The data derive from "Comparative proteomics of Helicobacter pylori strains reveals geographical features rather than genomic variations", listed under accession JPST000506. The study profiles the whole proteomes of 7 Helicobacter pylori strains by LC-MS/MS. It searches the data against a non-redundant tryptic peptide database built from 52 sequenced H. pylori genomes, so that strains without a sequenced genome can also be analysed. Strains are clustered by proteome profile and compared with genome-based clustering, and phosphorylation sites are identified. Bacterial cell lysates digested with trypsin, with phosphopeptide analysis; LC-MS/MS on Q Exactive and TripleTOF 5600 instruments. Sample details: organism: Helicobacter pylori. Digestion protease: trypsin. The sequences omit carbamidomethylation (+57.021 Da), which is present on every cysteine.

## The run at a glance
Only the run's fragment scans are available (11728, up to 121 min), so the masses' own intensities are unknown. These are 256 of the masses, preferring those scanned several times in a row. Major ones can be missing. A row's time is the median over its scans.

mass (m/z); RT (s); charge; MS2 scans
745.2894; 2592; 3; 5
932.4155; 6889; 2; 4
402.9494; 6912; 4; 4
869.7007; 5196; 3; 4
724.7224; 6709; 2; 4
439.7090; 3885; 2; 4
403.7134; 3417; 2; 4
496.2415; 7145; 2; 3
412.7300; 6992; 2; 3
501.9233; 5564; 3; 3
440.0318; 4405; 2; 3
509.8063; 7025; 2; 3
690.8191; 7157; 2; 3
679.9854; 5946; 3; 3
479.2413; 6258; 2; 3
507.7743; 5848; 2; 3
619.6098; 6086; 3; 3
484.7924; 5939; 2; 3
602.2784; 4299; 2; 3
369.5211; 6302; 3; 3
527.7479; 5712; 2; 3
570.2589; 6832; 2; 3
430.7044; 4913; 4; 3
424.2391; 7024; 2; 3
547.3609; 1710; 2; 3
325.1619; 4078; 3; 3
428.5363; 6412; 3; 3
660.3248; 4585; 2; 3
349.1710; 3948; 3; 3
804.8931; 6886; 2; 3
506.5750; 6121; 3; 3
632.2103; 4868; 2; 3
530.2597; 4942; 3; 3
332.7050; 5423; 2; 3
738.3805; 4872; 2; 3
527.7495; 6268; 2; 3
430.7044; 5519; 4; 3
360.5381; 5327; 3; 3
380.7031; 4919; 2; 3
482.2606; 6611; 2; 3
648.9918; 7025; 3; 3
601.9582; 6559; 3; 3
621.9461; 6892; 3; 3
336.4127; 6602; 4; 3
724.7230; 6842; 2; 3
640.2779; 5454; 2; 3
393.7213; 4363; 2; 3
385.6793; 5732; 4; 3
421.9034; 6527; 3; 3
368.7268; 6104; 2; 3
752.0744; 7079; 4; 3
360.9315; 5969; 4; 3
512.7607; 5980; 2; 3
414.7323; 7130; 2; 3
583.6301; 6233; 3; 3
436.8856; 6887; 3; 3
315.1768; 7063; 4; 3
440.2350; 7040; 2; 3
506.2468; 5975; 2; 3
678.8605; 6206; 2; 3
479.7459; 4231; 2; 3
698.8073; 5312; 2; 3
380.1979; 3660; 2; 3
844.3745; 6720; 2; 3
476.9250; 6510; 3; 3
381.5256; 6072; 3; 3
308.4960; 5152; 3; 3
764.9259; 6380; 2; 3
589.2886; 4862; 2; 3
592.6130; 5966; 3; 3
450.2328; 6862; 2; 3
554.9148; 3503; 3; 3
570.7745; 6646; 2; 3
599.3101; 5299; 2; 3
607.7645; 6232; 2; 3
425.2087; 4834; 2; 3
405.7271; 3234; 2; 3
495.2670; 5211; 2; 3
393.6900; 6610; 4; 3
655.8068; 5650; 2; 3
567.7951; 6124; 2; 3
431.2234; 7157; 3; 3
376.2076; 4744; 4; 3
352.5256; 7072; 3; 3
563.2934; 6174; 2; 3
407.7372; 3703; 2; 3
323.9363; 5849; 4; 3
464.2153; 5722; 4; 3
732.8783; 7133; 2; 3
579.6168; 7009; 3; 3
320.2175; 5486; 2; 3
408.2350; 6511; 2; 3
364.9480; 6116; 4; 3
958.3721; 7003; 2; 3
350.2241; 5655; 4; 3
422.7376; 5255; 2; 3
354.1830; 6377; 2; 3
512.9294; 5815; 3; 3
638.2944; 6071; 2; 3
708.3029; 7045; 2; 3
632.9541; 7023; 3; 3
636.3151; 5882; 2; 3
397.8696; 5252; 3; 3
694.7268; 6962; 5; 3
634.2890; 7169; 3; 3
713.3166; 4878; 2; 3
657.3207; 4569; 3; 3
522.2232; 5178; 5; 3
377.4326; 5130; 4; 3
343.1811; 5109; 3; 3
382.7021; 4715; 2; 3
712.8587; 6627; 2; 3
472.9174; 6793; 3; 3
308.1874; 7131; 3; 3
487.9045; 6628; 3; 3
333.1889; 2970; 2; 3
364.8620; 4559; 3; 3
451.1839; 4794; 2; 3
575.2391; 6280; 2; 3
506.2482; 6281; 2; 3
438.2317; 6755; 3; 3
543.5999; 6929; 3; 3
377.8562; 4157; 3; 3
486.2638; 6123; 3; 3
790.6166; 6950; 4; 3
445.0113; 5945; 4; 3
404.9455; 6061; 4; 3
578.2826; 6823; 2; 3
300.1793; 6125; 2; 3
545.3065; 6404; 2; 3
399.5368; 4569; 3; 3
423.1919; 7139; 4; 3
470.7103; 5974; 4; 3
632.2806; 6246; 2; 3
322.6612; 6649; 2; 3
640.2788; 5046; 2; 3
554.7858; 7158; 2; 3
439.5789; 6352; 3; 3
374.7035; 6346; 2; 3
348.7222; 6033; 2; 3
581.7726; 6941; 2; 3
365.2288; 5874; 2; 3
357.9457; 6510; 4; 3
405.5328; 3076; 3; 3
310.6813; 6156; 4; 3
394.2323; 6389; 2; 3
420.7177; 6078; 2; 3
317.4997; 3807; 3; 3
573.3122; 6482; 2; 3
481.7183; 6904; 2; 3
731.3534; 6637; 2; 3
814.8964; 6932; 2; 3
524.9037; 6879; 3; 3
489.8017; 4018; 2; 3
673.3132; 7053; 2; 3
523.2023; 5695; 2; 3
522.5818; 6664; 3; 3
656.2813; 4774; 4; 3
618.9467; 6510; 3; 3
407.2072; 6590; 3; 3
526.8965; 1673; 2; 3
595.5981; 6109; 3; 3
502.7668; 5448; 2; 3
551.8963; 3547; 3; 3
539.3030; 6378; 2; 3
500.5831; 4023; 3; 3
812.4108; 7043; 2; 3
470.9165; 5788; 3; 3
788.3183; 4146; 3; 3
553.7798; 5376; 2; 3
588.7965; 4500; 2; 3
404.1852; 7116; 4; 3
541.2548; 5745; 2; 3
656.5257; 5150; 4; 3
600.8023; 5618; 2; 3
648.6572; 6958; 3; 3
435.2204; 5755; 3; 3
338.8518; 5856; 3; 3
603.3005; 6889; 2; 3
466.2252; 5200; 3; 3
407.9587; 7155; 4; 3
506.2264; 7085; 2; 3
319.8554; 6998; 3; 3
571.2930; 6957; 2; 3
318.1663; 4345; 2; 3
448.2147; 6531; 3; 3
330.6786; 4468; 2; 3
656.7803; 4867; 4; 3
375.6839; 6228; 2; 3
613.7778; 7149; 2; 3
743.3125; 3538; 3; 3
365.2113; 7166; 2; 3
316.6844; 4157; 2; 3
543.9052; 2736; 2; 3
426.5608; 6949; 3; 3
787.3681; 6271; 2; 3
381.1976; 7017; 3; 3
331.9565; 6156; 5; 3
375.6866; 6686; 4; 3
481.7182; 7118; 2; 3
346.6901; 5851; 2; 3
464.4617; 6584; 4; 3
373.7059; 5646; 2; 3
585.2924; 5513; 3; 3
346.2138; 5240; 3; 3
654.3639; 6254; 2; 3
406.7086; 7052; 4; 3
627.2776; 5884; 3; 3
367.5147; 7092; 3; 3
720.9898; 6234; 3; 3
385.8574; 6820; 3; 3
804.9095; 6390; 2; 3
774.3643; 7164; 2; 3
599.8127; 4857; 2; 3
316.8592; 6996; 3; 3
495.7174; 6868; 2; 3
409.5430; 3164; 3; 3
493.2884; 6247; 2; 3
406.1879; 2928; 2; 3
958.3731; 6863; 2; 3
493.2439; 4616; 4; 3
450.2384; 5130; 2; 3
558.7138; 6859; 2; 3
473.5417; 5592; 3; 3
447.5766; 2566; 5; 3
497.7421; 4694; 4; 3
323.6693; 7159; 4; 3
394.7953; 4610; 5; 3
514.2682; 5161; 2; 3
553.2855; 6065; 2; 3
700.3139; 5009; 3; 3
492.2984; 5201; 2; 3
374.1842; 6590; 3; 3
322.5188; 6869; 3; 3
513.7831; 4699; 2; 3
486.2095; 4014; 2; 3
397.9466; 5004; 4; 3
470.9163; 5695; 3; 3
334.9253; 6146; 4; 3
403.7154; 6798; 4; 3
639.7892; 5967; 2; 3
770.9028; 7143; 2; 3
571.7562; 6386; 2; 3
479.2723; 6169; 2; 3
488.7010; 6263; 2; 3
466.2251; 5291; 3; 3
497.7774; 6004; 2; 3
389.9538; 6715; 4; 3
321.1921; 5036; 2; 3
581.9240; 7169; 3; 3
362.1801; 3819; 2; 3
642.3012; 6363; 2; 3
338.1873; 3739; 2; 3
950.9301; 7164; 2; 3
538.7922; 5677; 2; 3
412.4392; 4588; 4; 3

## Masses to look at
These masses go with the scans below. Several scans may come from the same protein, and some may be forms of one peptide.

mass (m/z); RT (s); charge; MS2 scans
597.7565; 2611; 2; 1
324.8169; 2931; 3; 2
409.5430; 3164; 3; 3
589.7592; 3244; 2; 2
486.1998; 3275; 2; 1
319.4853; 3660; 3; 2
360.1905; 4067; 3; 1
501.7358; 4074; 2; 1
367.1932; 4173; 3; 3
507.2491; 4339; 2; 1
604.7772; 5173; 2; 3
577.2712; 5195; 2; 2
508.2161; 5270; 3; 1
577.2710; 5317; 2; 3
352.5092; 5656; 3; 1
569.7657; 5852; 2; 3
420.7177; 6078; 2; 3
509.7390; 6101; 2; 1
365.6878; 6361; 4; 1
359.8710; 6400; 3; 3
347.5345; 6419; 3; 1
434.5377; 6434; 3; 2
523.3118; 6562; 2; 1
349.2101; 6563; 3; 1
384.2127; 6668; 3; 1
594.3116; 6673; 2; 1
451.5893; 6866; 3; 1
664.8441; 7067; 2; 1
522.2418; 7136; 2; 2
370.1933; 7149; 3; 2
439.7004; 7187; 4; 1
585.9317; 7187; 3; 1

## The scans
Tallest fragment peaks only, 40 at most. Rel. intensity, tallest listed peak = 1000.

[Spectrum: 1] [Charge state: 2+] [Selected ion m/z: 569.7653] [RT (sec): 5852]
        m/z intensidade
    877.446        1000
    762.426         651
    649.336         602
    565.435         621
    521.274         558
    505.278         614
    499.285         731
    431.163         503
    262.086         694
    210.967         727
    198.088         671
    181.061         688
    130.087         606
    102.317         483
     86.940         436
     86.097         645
ID: NM[Oxidation]LDSVNAMK (confidence 0.60)
What each peak is:
86.097 → immonium L/I
130.087 → y1-17
198.088 → b2-64
262.086 → b2
649.336 → y6
877.446 → y8

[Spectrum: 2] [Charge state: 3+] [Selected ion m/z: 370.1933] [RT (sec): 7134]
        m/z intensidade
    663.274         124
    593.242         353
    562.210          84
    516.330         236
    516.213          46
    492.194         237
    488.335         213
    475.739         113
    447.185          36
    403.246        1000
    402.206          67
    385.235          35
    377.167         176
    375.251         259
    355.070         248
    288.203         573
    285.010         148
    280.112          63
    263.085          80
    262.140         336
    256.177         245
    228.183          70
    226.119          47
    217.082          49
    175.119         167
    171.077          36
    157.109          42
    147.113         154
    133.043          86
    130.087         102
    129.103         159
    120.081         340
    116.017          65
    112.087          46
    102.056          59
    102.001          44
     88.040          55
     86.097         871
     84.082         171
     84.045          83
ID: RVFITDDDK (confidence 0.99)
What each peak is:
84.082 → immonium K-17
86.097 → immonium L/I
88.040 → immonium D
112.087 → immonium R-17
120.081 → immonium F
129.103 → y1-18
130.087 → y1-17
147.113 → y1
217.082 → internal TD
228.183 → a2
256.177 → b2
262.140 → y2
375.251 → a3
377.167 → y3
385.235 → b3-18
403.246 → b3
488.335 → a4
492.194 → y4
516.330 → b4
593.242 → y5

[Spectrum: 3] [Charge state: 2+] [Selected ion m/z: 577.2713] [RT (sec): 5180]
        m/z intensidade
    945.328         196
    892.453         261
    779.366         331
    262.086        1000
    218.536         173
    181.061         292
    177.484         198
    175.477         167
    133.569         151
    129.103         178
ID: NM[Oxidation]LNSVNAM[Oxidation]K (confidence 0.60)
What each peak is:
129.103 → y1-18
262.086 → b2
779.366 → y7
892.453 → y8

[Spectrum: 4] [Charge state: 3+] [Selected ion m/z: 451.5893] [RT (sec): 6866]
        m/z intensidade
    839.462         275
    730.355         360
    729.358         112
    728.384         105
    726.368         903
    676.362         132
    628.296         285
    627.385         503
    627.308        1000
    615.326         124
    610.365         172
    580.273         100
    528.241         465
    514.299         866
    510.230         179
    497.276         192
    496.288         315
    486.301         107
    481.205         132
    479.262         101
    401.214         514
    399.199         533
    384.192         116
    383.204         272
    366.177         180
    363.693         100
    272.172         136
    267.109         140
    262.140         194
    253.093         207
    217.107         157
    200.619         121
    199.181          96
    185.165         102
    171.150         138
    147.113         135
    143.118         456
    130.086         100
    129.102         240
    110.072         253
ID: KGNTLIVVEHDK (confidence 0.99)
What each peak is:
110.072 → immonium H
129.102 → y1-18
130.086 → y1-17
147.113 → y1
253.093 → internal HD
262.140 → y2
267.109 → internal EH
272.172 → a3
363.693 → y6(2+)
366.177 → internal VEH
383.204 → b4-18
384.192 → b4-17
399.199 → y3
401.214 → b4
481.205 → internal VEHD
486.301 → a5
496.288 → b5-18
497.276 → b5-17
510.230 → y4-18
514.299 → b5
528.241 → y4
627.308 → y5
627.385 → b6
839.462 → y7

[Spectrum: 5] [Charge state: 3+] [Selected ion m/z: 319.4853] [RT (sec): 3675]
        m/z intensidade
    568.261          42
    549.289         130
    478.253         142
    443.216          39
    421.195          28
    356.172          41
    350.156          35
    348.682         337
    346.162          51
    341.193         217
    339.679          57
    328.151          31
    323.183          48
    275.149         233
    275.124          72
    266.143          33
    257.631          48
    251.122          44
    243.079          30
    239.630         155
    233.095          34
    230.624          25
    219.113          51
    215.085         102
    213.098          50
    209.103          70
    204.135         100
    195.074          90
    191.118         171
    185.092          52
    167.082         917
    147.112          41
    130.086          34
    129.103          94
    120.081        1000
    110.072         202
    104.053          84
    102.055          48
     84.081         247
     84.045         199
ID: EMFAHHGK (confidence 0.99)
What each peak is:
84.045 → immonium E-18
84.081 → immonium K-17
102.055 → a1
104.053 → immonium M
110.072 → immonium H
120.081 → immonium F
129.103 → y1-18
130.086 → y1-17
147.112 → y1
191.118 → internal FA-28
204.135 → y2
209.103 → internal AH
219.113 → internal FA
233.095 → a2
239.630 → y4(2+)
243.079 → b2-18
275.124 → internal HH
275.149 → y5(2+)
323.183 → y3-18
341.193 → y3
346.162 → internal AHH
348.682 → y6(2+)
350.156 → internal MFA
356.172 → internal FAH
478.253 → y4
549.289 → y5

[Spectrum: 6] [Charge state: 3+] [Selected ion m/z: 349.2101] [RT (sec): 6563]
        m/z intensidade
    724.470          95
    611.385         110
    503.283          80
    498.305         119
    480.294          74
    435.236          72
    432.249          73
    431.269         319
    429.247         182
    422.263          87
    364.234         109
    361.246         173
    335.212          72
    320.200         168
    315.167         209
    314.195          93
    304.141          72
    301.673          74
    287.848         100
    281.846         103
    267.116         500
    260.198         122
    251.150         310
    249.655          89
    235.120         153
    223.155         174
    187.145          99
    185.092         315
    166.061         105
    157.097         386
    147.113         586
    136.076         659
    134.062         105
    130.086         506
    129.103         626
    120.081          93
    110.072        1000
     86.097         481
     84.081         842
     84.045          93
ID: SPHLIHTLK (confidence 0.99)
What each peak is:
84.081 → immonium K-17
86.097 → immonium L/I
110.072 → immonium H
129.103 → y1-18
130.086 → y1-17
147.113 → y1
157.097 → a2
185.092 → b2
223.155 → internal HL-28
235.120 → internal PH
249.655 → y4(2+)
251.150 → internal HL
260.198 → y2
287.848 → y7(3+)
304.141 → b3-18
320.200 → y8(3+)
361.246 → y3
364.234 → internal HLI
422.263 → y7-18(2+)
431.269 → y7(2+)
435.236 → b4
480.294 → y4-18
498.305 → y4
611.385 → y5
724.470 → y6

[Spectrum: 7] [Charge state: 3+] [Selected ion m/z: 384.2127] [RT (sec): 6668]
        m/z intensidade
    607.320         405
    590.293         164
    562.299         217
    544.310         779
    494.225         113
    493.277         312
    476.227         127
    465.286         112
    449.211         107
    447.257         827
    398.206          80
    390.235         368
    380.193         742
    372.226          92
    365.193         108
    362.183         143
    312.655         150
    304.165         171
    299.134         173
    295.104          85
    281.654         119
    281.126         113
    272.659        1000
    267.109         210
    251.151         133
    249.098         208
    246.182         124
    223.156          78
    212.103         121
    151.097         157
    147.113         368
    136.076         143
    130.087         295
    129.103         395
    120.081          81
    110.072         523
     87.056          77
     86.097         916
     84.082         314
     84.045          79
ID: LEHLNPGGSVK (confidence 0.99)
What each peak is:
84.045 → immonium E-18
84.082 → immonium K-17
86.097 → immonium L/I
87.056 → immonium N
110.072 → immonium H
129.103 → y1-18
130.087 → y1-17
147.113 → y1
212.103 → internal NP
223.156 → internal HL-28
246.182 → y2
249.098 → internal EH-18
251.151 → internal HL
267.109 → internal EH
272.659 → y6(2+)
299.134 → internal PGGS
304.165 → b5(2+)
362.183 → b3-18
365.193 → internal HLN
372.226 → y4-18
380.193 → b3
390.235 → y4
398.206 → internal PGGSV
447.257 → y5
493.277 → b4
544.310 → y6
590.293 → b5-17
607.320 → b5

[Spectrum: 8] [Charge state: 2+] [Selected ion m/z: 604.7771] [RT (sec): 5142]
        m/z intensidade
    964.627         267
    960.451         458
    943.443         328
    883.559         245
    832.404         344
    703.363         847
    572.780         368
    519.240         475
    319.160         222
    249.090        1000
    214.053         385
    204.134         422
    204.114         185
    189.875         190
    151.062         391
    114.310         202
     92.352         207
ID: TM[Oxidation]QEAIEADGK (confidence 0.99)
What each peak is:
204.134 → y2
249.090 → b2
319.160 → y3
519.240 → y5
572.780 → precursor-64(2+)
703.363 → y7
832.404 → y8
943.443 → y9-17

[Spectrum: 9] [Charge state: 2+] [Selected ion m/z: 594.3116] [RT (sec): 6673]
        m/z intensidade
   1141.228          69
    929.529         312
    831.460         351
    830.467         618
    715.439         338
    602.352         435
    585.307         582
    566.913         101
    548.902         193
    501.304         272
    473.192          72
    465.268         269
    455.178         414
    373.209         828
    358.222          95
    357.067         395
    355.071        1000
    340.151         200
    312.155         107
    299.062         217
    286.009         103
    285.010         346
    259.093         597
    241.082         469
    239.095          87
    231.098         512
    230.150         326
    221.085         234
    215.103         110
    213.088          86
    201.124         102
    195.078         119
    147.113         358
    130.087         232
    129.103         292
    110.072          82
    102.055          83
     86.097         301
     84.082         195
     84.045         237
ID: EEVDITKPEK (confidence 0.99)
What each peak is:
84.045 → immonium E-18
84.082 → immonium K-17
86.097 → immonium L/I
102.055 → a1
129.103 → y1-18
130.087 → y1-17
147.113 → y1
215.103 → internal VD
230.150 → internal TK
231.098 → a2
241.082 → b2-18
259.093 → b2
340.151 → b3-18
358.222 → y6(2+)
373.209 → y3
455.178 → b4-18
465.268 → y8(2+)
473.192 → b4
501.304 → y4
585.307 → precursor-18(2+)
602.352 → y5
715.439 → y6
830.467 → y7
929.529 → y8

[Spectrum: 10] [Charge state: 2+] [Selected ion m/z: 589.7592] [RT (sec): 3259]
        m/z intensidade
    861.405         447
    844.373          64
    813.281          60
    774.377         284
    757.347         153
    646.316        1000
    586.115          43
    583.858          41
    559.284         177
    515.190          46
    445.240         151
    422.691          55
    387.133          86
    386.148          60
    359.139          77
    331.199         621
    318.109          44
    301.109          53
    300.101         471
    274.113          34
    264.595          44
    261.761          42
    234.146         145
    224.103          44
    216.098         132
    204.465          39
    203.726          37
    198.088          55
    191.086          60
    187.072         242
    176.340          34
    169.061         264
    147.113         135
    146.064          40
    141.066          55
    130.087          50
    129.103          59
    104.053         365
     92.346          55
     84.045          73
ID: EGMSQSNNPSK (confidence 0.99)
What each peak is:
84.045 → immonium E-18
104.053 → immonium M
129.103 → y1-18
130.087 → y1-17
147.113 → y1
169.061 → b2-18
187.072 → b2
198.088 → internal SQ-18
216.098 → internal SQ
234.146 → y2
300.101 → b3-18
318.109 → b3
331.199 → y3
387.133 → b4-18
422.691 → y8-17(2+)
445.240 → y4
515.190 → b5-18
559.284 → y5
646.316 → y6
757.347 → y7-17
774.377 → y7
844.373 → y8-17
861.405 → y8

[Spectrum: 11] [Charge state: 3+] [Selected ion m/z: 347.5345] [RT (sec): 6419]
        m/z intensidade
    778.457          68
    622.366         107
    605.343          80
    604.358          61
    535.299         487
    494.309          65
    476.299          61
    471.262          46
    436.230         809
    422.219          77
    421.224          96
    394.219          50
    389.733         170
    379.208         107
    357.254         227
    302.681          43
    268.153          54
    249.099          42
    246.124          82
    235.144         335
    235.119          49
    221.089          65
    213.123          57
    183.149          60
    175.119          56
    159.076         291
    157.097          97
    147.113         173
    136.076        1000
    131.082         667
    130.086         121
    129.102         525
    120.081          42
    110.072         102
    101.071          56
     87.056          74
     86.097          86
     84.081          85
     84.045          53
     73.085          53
ID: VYGVQHPIK (confidence 0.99)
What each peak is:
84.045 → immonium Q-17
84.081 → immonium K-17
86.097 → immonium L/I
101.071 → immonium Q
110.072 → immonium H
129.102 → y1-18
130.086 → y1-17
136.076 → immonium Y
147.113 → y1
235.144 → a2
357.254 → y3
389.733 → y7(2+)
471.262 → y8(2+)
476.299 → y4-18
494.309 → y4
605.343 → y5-17
622.366 → y5
778.457 → y7

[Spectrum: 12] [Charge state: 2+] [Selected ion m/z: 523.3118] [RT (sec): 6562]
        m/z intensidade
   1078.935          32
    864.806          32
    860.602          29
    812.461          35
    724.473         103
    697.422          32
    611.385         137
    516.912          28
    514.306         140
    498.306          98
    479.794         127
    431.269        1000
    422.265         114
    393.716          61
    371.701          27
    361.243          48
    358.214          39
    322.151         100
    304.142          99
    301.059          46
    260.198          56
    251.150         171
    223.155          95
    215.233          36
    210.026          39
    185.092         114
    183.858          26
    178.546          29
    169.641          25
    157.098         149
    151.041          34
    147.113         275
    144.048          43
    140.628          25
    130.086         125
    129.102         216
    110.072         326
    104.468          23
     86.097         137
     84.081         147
Same neutral mass as scan 6, in a different charge state and at about the same time. Recurring here: scan 6's b2, y1, y2, y3, y4, y5, y6 and y7(2+).
ID: SPHLIHTLK (confidence 0.99)
What each peak is:
84.081 → immonium K-17
86.097 → immonium L/I
110.072 → immonium H
129.102 → y1-18
130.086 → y1-17
147.113 → y1
157.098 → a2
185.092 → b2
223.155 → internal HL-28
251.150 → internal HL
260.198 → y2
304.142 → b3-18
322.151 → b3
361.243 → y3
393.716 → b7(2+)
422.265 → y7-18(2+)
431.269 → y7(2+)
479.794 → y8(2+)
498.306 → y4
514.306 → precursor-18(2+)
611.385 → y5
724.473 → y6

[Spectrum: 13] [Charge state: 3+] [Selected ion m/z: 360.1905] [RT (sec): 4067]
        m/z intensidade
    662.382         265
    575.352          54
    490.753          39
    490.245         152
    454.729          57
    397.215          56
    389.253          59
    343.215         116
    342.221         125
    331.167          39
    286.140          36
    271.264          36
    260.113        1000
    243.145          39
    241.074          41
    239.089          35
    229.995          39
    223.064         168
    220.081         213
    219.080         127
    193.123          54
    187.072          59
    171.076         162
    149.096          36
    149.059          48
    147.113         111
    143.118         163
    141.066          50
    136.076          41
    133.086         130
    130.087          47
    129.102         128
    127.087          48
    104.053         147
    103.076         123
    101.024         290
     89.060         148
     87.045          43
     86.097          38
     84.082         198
ID: VADMSSVNKK (confidence 0.99)
What each peak is:
84.082 → immonium K-17
104.053 → immonium M
129.102 → y1-18
130.087 → y1-17
143.118 → a2
147.113 → y1
286.140 → b3
389.253 → y3
397.215 → y7(2+)
454.729 → y8(2+)
490.245 → y9(2+)
575.352 → y5
662.382 → y6

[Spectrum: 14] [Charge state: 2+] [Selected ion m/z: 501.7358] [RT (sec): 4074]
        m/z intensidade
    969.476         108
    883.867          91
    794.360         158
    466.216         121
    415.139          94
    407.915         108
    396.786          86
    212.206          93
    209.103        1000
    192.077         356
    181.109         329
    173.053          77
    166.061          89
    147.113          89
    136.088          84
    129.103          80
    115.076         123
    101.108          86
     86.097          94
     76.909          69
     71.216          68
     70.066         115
ID: AHADFENAK (confidence 0.90)
What each peak is:
101.108 → immonium K
129.103 → y1-18
147.113 → y1
181.109 → a2
209.103 → b2
466.216 → y8(2+)
794.360 → y7

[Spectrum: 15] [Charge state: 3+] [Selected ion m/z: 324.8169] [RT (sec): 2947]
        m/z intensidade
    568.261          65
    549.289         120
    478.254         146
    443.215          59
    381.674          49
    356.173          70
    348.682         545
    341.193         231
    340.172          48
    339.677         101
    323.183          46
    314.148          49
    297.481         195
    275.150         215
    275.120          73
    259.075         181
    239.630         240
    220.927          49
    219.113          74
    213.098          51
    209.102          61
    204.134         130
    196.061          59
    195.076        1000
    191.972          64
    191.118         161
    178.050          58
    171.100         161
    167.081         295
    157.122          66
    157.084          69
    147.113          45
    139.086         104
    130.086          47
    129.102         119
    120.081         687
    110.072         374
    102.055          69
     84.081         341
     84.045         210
Relative to scan 5, this peptide measures about 15.99 Da heavier. The peaks in common include scan 5's y1, y2, y3, y4, y4(2+), y5, y5(2+) and y6(2+).
ID: EM[Oxidation]FAHHGK (confidence 0.99)
What each peak is:
84.045 → immonium E-18
84.081 → immonium K-17
102.055 → a1
110.072 → immonium H
120.081 → immonium F
129.102 → y1-18
130.086 → y1-17
147.113 → y1
171.100 → y3(2+)
191.118 → internal FA-28
204.134 → y2
209.102 → internal AH
219.113 → internal FA
239.630 → y4(2+)
259.075 → b2-18
275.150 → y5(2+)
323.183 → y3-18
340.172 → y6-17(2+)
341.193 → y3
348.682 → y6(2+)
356.173 → internal FAH
478.254 → y4
549.289 → y5

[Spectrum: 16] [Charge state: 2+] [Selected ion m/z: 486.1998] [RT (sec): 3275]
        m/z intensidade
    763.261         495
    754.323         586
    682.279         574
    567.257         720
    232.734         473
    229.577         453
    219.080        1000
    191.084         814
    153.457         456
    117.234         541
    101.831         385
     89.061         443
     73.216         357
ID: M[Oxidation]AADMSSSR (confidence 0.90)
What each peak is:
191.084 → a2
219.080 → b2
567.257 → y5
682.279 → y6

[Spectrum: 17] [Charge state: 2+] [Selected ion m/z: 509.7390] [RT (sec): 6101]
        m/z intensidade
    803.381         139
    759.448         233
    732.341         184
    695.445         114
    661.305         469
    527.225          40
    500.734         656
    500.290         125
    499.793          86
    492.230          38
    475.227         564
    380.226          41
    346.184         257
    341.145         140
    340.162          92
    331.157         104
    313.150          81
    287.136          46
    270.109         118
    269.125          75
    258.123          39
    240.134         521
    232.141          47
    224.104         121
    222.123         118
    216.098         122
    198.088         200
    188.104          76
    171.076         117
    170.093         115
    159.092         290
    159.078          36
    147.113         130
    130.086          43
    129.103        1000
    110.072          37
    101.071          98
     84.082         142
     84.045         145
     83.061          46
ID: QSAAWENGR (confidence 0.99)
What each peak is:
84.045 → immonium E-18
101.071 → a1
159.078 → internal SA
159.092 → immonium W
188.104 → a2
198.088 → b2-18
216.098 → b2
232.141 → y2
258.123 → internal AW
269.125 → b3-18
270.109 → b3-17
287.136 → b3
331.157 → y5(2+)
340.162 → b4-18
341.145 → b4-17
346.184 → y3
475.227 → y4
500.734 → precursor-18(2+)
527.225 → b5-17
661.305 → y5
732.341 → y6
803.381 → y7

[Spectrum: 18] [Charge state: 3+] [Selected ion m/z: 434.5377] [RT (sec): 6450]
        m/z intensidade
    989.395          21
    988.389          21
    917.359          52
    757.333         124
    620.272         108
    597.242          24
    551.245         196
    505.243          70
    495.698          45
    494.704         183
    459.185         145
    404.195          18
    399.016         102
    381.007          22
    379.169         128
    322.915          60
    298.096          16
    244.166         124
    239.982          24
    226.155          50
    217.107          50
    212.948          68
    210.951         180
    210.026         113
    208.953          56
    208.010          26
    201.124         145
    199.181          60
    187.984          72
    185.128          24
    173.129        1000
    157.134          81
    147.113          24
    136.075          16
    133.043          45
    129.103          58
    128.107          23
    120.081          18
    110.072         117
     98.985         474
ID: SLIACHDTCPK (confidence 0.99)
What each peak is:
110.072 → immonium H
129.103 → y1-18
133.043 → immonium C(cam)
147.113 → y1
157.134 → internal IA-28
173.129 → a2
185.128 → internal IA
201.124 → b2
226.155 → y2-18
244.166 → y2
298.096 → internal CH
379.169 → y6(2+)
404.195 → y3
459.185 → y7(2+)
494.704 → y8(2+)
505.243 → y4
551.245 → y9(2+)
620.272 → y5
757.333 → y6
917.359 → y7
988.389 → y8
989.395 → y8 isotope

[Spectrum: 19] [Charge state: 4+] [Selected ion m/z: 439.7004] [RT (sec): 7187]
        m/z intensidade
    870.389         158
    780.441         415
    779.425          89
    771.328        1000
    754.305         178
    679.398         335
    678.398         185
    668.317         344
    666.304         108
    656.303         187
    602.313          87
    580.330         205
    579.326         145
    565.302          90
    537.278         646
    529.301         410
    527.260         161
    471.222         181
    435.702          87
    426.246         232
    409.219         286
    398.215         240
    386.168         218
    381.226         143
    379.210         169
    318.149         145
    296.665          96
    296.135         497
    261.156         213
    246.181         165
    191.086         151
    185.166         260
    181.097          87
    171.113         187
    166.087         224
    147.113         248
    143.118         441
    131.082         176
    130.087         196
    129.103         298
ID: SAHLQMM[Oxidation]AVDEEHNK (confidence 0.75); SAHLQM[Oxidation]MAVDEEHNK (confidence 0.25)
What each peak is (best match):
129.103 → y1-18
130.087 → y1-17
131.082 → y2(2+)
143.118 → internal AV-28
147.113 → y1
171.113 → internal AV
261.156 → y2
296.135 → b3
318.149 → internal M[Oxidation]AV
379.210 → internal HLQ
381.226 → a4
386.168 → y6(2+)
398.215 → y3
409.219 → b4
435.702 → y7(2+)
471.222 → y8(2+)
527.260 → y4
537.278 → b5
656.303 → y5
668.317 → b6
754.305 → y6-17
771.328 → y6
870.389 → y7

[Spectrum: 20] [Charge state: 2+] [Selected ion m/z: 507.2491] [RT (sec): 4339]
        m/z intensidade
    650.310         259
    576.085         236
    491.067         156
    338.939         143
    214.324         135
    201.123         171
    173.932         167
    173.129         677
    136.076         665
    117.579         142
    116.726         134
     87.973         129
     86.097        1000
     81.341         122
ID: LSYSSNSQK (confidence 0.90)
What each peak is:
86.097 → immonium L/I
136.076 → immonium Y
173.129 → a2
201.123 → b2
650.310 → y6

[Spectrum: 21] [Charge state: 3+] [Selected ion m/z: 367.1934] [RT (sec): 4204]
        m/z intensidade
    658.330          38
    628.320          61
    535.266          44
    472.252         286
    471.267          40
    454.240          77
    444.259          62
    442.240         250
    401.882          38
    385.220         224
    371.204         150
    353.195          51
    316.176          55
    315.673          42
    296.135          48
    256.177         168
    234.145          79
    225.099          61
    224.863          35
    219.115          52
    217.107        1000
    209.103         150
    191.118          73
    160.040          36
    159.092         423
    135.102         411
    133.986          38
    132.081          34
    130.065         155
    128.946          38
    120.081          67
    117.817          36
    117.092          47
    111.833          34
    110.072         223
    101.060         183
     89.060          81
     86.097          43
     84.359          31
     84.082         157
ID: RVESWAHSK (confidence 0.99)
What each peak is:
84.082 → immonium K-17
110.072 → immonium H
159.092 → immonium W
234.145 → y2
256.177 → b2
296.135 → internal AHS
353.195 → y3-18
371.204 → y3
385.220 → b3
442.240 → y4
444.259 → a4
454.240 → b4-18
472.252 → b4
628.320 → y5
658.330 → b5

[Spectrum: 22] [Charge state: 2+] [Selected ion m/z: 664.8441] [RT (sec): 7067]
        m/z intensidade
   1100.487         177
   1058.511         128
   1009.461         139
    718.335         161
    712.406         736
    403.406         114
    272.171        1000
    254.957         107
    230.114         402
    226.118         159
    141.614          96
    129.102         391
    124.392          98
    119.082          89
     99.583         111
ID: KEELGVSAQDPR (confidence 0.60)
What each peak is:
272.171 → y2

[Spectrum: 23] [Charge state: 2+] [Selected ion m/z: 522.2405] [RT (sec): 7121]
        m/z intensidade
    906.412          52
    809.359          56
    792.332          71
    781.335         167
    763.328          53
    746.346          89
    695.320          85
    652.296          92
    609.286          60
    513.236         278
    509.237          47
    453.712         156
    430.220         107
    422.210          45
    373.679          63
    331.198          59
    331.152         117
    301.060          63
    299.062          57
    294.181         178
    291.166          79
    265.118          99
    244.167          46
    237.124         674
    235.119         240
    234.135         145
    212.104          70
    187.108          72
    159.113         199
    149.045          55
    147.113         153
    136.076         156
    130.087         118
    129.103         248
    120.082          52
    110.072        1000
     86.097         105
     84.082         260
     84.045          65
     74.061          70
ID: HPNWSMGSK (confidence 0.99)
What each peak is:
84.082 → immonium K-17
110.072 → immonium H
129.103 → y1-18
130.087 → y1-17
147.113 → y1
212.104 → internal PN
235.119 → b2
291.166 → y3
331.152 → b3-18
422.210 → y4
453.712 → y8(2+)
509.237 → y5
513.236 → precursor-18(2+)
695.320 → y6
792.332 → b7-18
809.359 → y7
906.412 → y8

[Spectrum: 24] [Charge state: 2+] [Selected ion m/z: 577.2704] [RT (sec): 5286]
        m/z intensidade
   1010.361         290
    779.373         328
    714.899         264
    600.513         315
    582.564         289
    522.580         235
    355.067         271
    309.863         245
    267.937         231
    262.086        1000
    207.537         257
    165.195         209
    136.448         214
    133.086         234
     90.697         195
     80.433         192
ID: NM[Oxidation]LNSVNAM[Oxidation]K (confidence 0.60)
What each peak is:
262.086 → b2
779.373 → y7

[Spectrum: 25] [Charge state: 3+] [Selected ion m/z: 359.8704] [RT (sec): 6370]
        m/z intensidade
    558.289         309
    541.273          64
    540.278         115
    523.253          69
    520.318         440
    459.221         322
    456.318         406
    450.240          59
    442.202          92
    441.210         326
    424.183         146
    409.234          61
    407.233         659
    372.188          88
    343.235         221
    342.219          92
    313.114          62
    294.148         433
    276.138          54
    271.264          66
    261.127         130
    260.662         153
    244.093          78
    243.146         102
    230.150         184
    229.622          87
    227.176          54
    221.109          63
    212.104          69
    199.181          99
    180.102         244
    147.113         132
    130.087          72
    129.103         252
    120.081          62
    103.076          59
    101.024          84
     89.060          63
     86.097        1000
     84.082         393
ID: KNESVLLM[Oxidation]K (confidence 0.99)
What each peak is:
84.082 → immonium K-17
86.097 → immonium L/I
129.103 → y1-18
130.087 → y1-17
147.113 → y1
199.181 → internal LL-28
221.109 → b4-18(2+)
227.176 → internal LL
230.150 → y2-64
243.146 → b2
244.093 → internal NE
260.662 → y4(2+)
261.127 → internal LM[Oxidation]
276.138 → y2-18
294.148 → y2
343.235 → y3-64
372.188 → b3
407.233 → y3
441.210 → b4-18
456.318 → y4-64
459.221 → b4
520.318 → y4
540.278 → b5-18
558.289 → b5

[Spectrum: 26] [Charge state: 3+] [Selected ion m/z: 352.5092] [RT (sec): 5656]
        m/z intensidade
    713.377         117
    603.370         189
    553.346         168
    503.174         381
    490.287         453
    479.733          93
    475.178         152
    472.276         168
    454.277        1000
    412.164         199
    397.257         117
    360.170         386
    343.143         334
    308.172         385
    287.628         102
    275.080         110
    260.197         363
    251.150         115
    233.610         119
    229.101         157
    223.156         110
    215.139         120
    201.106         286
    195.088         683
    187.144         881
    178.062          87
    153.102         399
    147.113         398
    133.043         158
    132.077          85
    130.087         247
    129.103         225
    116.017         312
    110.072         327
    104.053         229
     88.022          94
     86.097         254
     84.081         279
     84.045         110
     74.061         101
ID: PMNCVGHIK (confidence 0.99)
What each peak is:
74.061 → y1(2+)
84.081 → immonium K-17
86.097 → immonium L/I
104.053 → immonium M
110.072 → immonium H
129.103 → y1-18
130.087 → y1-17
133.043 → immonium C(cam)
147.113 → y1
195.088 → internal GH
201.106 → a2
223.156 → internal HI-28
229.101 → b2
251.150 → internal HI
260.197 → y2
275.080 → internal NC
308.172 → internal GHI
343.143 → b3
397.257 → y3
454.277 → y4
475.178 → a4
479.733 → y8(2+)
503.174 → b4
553.346 → y5
713.377 → y6

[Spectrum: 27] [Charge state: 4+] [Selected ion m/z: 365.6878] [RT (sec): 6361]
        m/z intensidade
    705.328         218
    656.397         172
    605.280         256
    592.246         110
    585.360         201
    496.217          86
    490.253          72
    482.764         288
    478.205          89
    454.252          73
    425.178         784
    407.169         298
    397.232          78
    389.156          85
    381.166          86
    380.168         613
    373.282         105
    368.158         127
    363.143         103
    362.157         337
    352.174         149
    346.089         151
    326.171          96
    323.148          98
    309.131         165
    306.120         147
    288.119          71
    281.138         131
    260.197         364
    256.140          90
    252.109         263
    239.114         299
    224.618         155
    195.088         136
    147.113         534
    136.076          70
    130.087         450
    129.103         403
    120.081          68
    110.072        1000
ID: HTEGAGGGHAPDIIK (confidence 0.99)
What each peak is:
110.072 → immonium H
129.103 → y1-18
130.087 → y1-17
147.113 → y1
195.088 → internal GH
239.114 → b2
252.109 → internal GGH
260.197 → y2
288.119 → internal TEG
309.131 → internal GGGH
323.148 → internal GGHA
326.171 → internal PDI
368.158 → b3
373.282 → y3
397.232 → y7(2+)
407.169 → b4-18
425.178 → b4
454.252 → y9(2+)
478.205 → b5-18
482.764 → y10(2+)
496.217 → b5
585.360 → y5
592.246 → b7-18
656.397 → y6

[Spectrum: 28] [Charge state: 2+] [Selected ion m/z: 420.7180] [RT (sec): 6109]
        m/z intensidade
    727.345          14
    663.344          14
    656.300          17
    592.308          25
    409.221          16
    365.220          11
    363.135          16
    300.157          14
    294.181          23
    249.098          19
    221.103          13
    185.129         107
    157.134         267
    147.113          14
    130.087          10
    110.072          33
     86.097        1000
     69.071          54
ID: IAGSM[Oxidation]AFK (confidence 0.99)
What each peak is:
86.097 → immonium L/I
130.087 → y1-17
147.113 → y1
157.134 → a2
185.129 → b2
294.181 → y2
363.135 → internal AGSM[Oxidation]
365.220 → y3
592.308 → y6-64
663.344 → y7-64
727.345 → y7

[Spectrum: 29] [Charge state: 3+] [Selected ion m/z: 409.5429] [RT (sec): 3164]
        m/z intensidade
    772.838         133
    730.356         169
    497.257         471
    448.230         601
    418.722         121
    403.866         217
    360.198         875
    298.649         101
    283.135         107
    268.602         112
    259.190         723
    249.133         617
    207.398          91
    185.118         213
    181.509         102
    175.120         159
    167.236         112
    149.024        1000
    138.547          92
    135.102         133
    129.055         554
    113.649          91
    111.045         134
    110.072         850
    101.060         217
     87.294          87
ID: RAYGPGQHGQR (confidence 0.90)
What each peak is:
110.072 → immonium H
175.120 → y1
249.133 → y4(2+)
360.198 → y3
403.866 → precursor-17(3+)
448.230 → b4
497.257 → y4
730.356 → b7

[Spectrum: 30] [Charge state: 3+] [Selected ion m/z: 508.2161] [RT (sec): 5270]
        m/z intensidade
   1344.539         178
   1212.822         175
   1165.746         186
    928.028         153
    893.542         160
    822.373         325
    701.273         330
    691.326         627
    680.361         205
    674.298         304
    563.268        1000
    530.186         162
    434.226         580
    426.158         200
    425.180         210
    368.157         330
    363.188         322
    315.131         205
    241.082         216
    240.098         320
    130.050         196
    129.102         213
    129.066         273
ID: EQQGEEMQEASEK (confidence 0.90)
What each peak is:
129.102 → y1-18
240.098 → b2-18
241.082 → b2-17
315.131 → internal QGE
363.188 → y3
368.157 → b3-18
425.180 → b4-18
426.158 → b4-17
434.226 → y4
563.268 → y5
674.298 → y6-17
691.326 → y6
701.273 → b6
822.373 → y7

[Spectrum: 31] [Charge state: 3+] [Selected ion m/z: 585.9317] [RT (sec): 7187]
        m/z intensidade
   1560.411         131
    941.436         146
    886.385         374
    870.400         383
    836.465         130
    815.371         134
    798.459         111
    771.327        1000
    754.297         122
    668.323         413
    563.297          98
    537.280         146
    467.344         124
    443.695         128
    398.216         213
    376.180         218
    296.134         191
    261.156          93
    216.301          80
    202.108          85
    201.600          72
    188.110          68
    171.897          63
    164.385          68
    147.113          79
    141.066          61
ID: SAHLQMM[Oxidation]AVDEEHNK (confidence 0.75); SAHLQM[Oxidation]MAVDEEHNK (confidence 0.25)
What each peak is (best match):
141.066 → b2-18
147.113 → y1
261.156 → y2
296.134 → b3
398.216 → y3
443.695 → b8(2+)
537.280 → b5
668.323 → b6
754.297 → y6-17
771.327 → y6
870.400 → y7
886.385 → b8
941.436 → y8

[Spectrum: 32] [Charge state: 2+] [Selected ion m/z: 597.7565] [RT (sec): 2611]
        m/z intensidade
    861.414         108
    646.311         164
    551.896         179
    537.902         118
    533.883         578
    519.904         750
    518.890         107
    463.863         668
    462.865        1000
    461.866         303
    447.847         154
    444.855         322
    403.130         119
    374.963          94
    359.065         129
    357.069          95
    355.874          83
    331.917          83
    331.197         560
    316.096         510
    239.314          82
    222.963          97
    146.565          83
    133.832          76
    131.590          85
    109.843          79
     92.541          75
Compared with scan 10, the neutral mass is about 15.99 Da heavier. Recurring here: scan 10's y3, y6 and y8.
ID: EGM[Oxidation]SQSNNPSK (confidence 0.90)
What each peak is:
316.096 → b3-18
331.197 → y3
403.130 → b4-18
646.311 → y6
861.414 → y8

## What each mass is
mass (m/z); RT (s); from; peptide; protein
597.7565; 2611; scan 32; EGM[Oxidation]SQSNNPSK; ureB
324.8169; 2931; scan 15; EM[Oxidation]FAHHGK; ureB
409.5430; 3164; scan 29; RAYGPGQHGQR; rpsD
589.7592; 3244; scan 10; EGMSQSNNPSK; ureB
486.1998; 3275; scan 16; M[Oxidation]AADMSSSR; beta-lactamase (A5JGJ1)
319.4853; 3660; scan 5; EMFAHHGK; ureB
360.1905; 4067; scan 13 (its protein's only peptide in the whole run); VADMSSVNKK; DUF3972 domain-containing protein (A0AB74KKQ4) (rests on one peptide)
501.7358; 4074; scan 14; AHADFENAK; a variant or close relative of grpE
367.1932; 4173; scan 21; RVESWAHSK; frdB
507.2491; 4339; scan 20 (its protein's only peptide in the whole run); LSYSSNSQK; Peptidase (A0A1A9HDN1) (rests on one peptide)
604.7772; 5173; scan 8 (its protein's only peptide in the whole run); TM[Oxidation]QEAIEADGK; frdC (rests on one peptide)
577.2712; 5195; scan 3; NM[Oxidation]LNSVNAM[Oxidation]K (uncertain); glmS, if the peptide is right
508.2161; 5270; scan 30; EQQGEEMQEASEK; grpE
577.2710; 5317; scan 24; NM[Oxidation]LNSVNAM[Oxidation]K (uncertain); glmS, if the peptide is right
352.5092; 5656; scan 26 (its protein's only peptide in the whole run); PMNCVGHIK; thrS (rests on one peptide)
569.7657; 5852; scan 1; NM[Oxidation]LDSVNAMK (uncertain); glmS (or a close relative), if the peptide is right
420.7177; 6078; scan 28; IAGSM[Oxidation]AFK; fusA
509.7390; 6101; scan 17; QSAAWENGR; gatB
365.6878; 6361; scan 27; HTEGAGGGHAPDIIK; ureB
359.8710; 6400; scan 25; KNESVLLM[Oxidation]K; bipA
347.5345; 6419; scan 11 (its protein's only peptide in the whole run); VYGVQHPIK; nrdB (rests on one peptide)
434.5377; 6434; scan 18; SLIACHDTCPK; frdB
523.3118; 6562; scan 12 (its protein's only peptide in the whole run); SPHLIHTLK; UDP-2,3-diacylglucosamine diphosphatase (A0A7Z6SSN3) (rests on one peptide)
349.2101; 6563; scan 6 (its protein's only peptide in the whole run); SPHLIHTLK; UDP-2,3-diacylglucosamine diphosphatase (A0A7Z6SSN3) (rests on one peptide)
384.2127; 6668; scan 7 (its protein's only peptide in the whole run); LEHLNPGGSVK; cysM (rests on one peptide)
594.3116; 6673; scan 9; EEVDITKPEK; frdB
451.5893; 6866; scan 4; KGNTLIVVEHDK; uvrA
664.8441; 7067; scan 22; KEELGVSAQDPR (uncertain); RelA/SpoT family protein (A0A7K1P1Q0), if the peptide is right
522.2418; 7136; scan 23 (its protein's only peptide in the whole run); HPNWSMGSK; dxr (rests on one peptide)
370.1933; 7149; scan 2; RVFITDDDK; htpG
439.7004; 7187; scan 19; SAHLQMM[Oxidation]AVDEEHNK (site uncertain); secD
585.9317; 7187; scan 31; SAHLQMM[Oxidation]AVDEEHNK (site uncertain); secD

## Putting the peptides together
- Scans 5, 10, 15, 27 and 32: 3 peptides of Urease subunit beta (ureB, P69996). These scans cover residues 53-63, 274-288 and 477-484 of its 569 residues.
- Scans 9, 18 and 21: 3 peptides of Fumarate reductase iron-sulfur subunit (frdB, A0A0B2EXE0). These scans cover residues 120-138 and 213-223 of its 245 residues.
- Scans 14 and 30: 2 peptides of Protein GrpE (grpE, A0AAE7DTC8) or of its close relatives.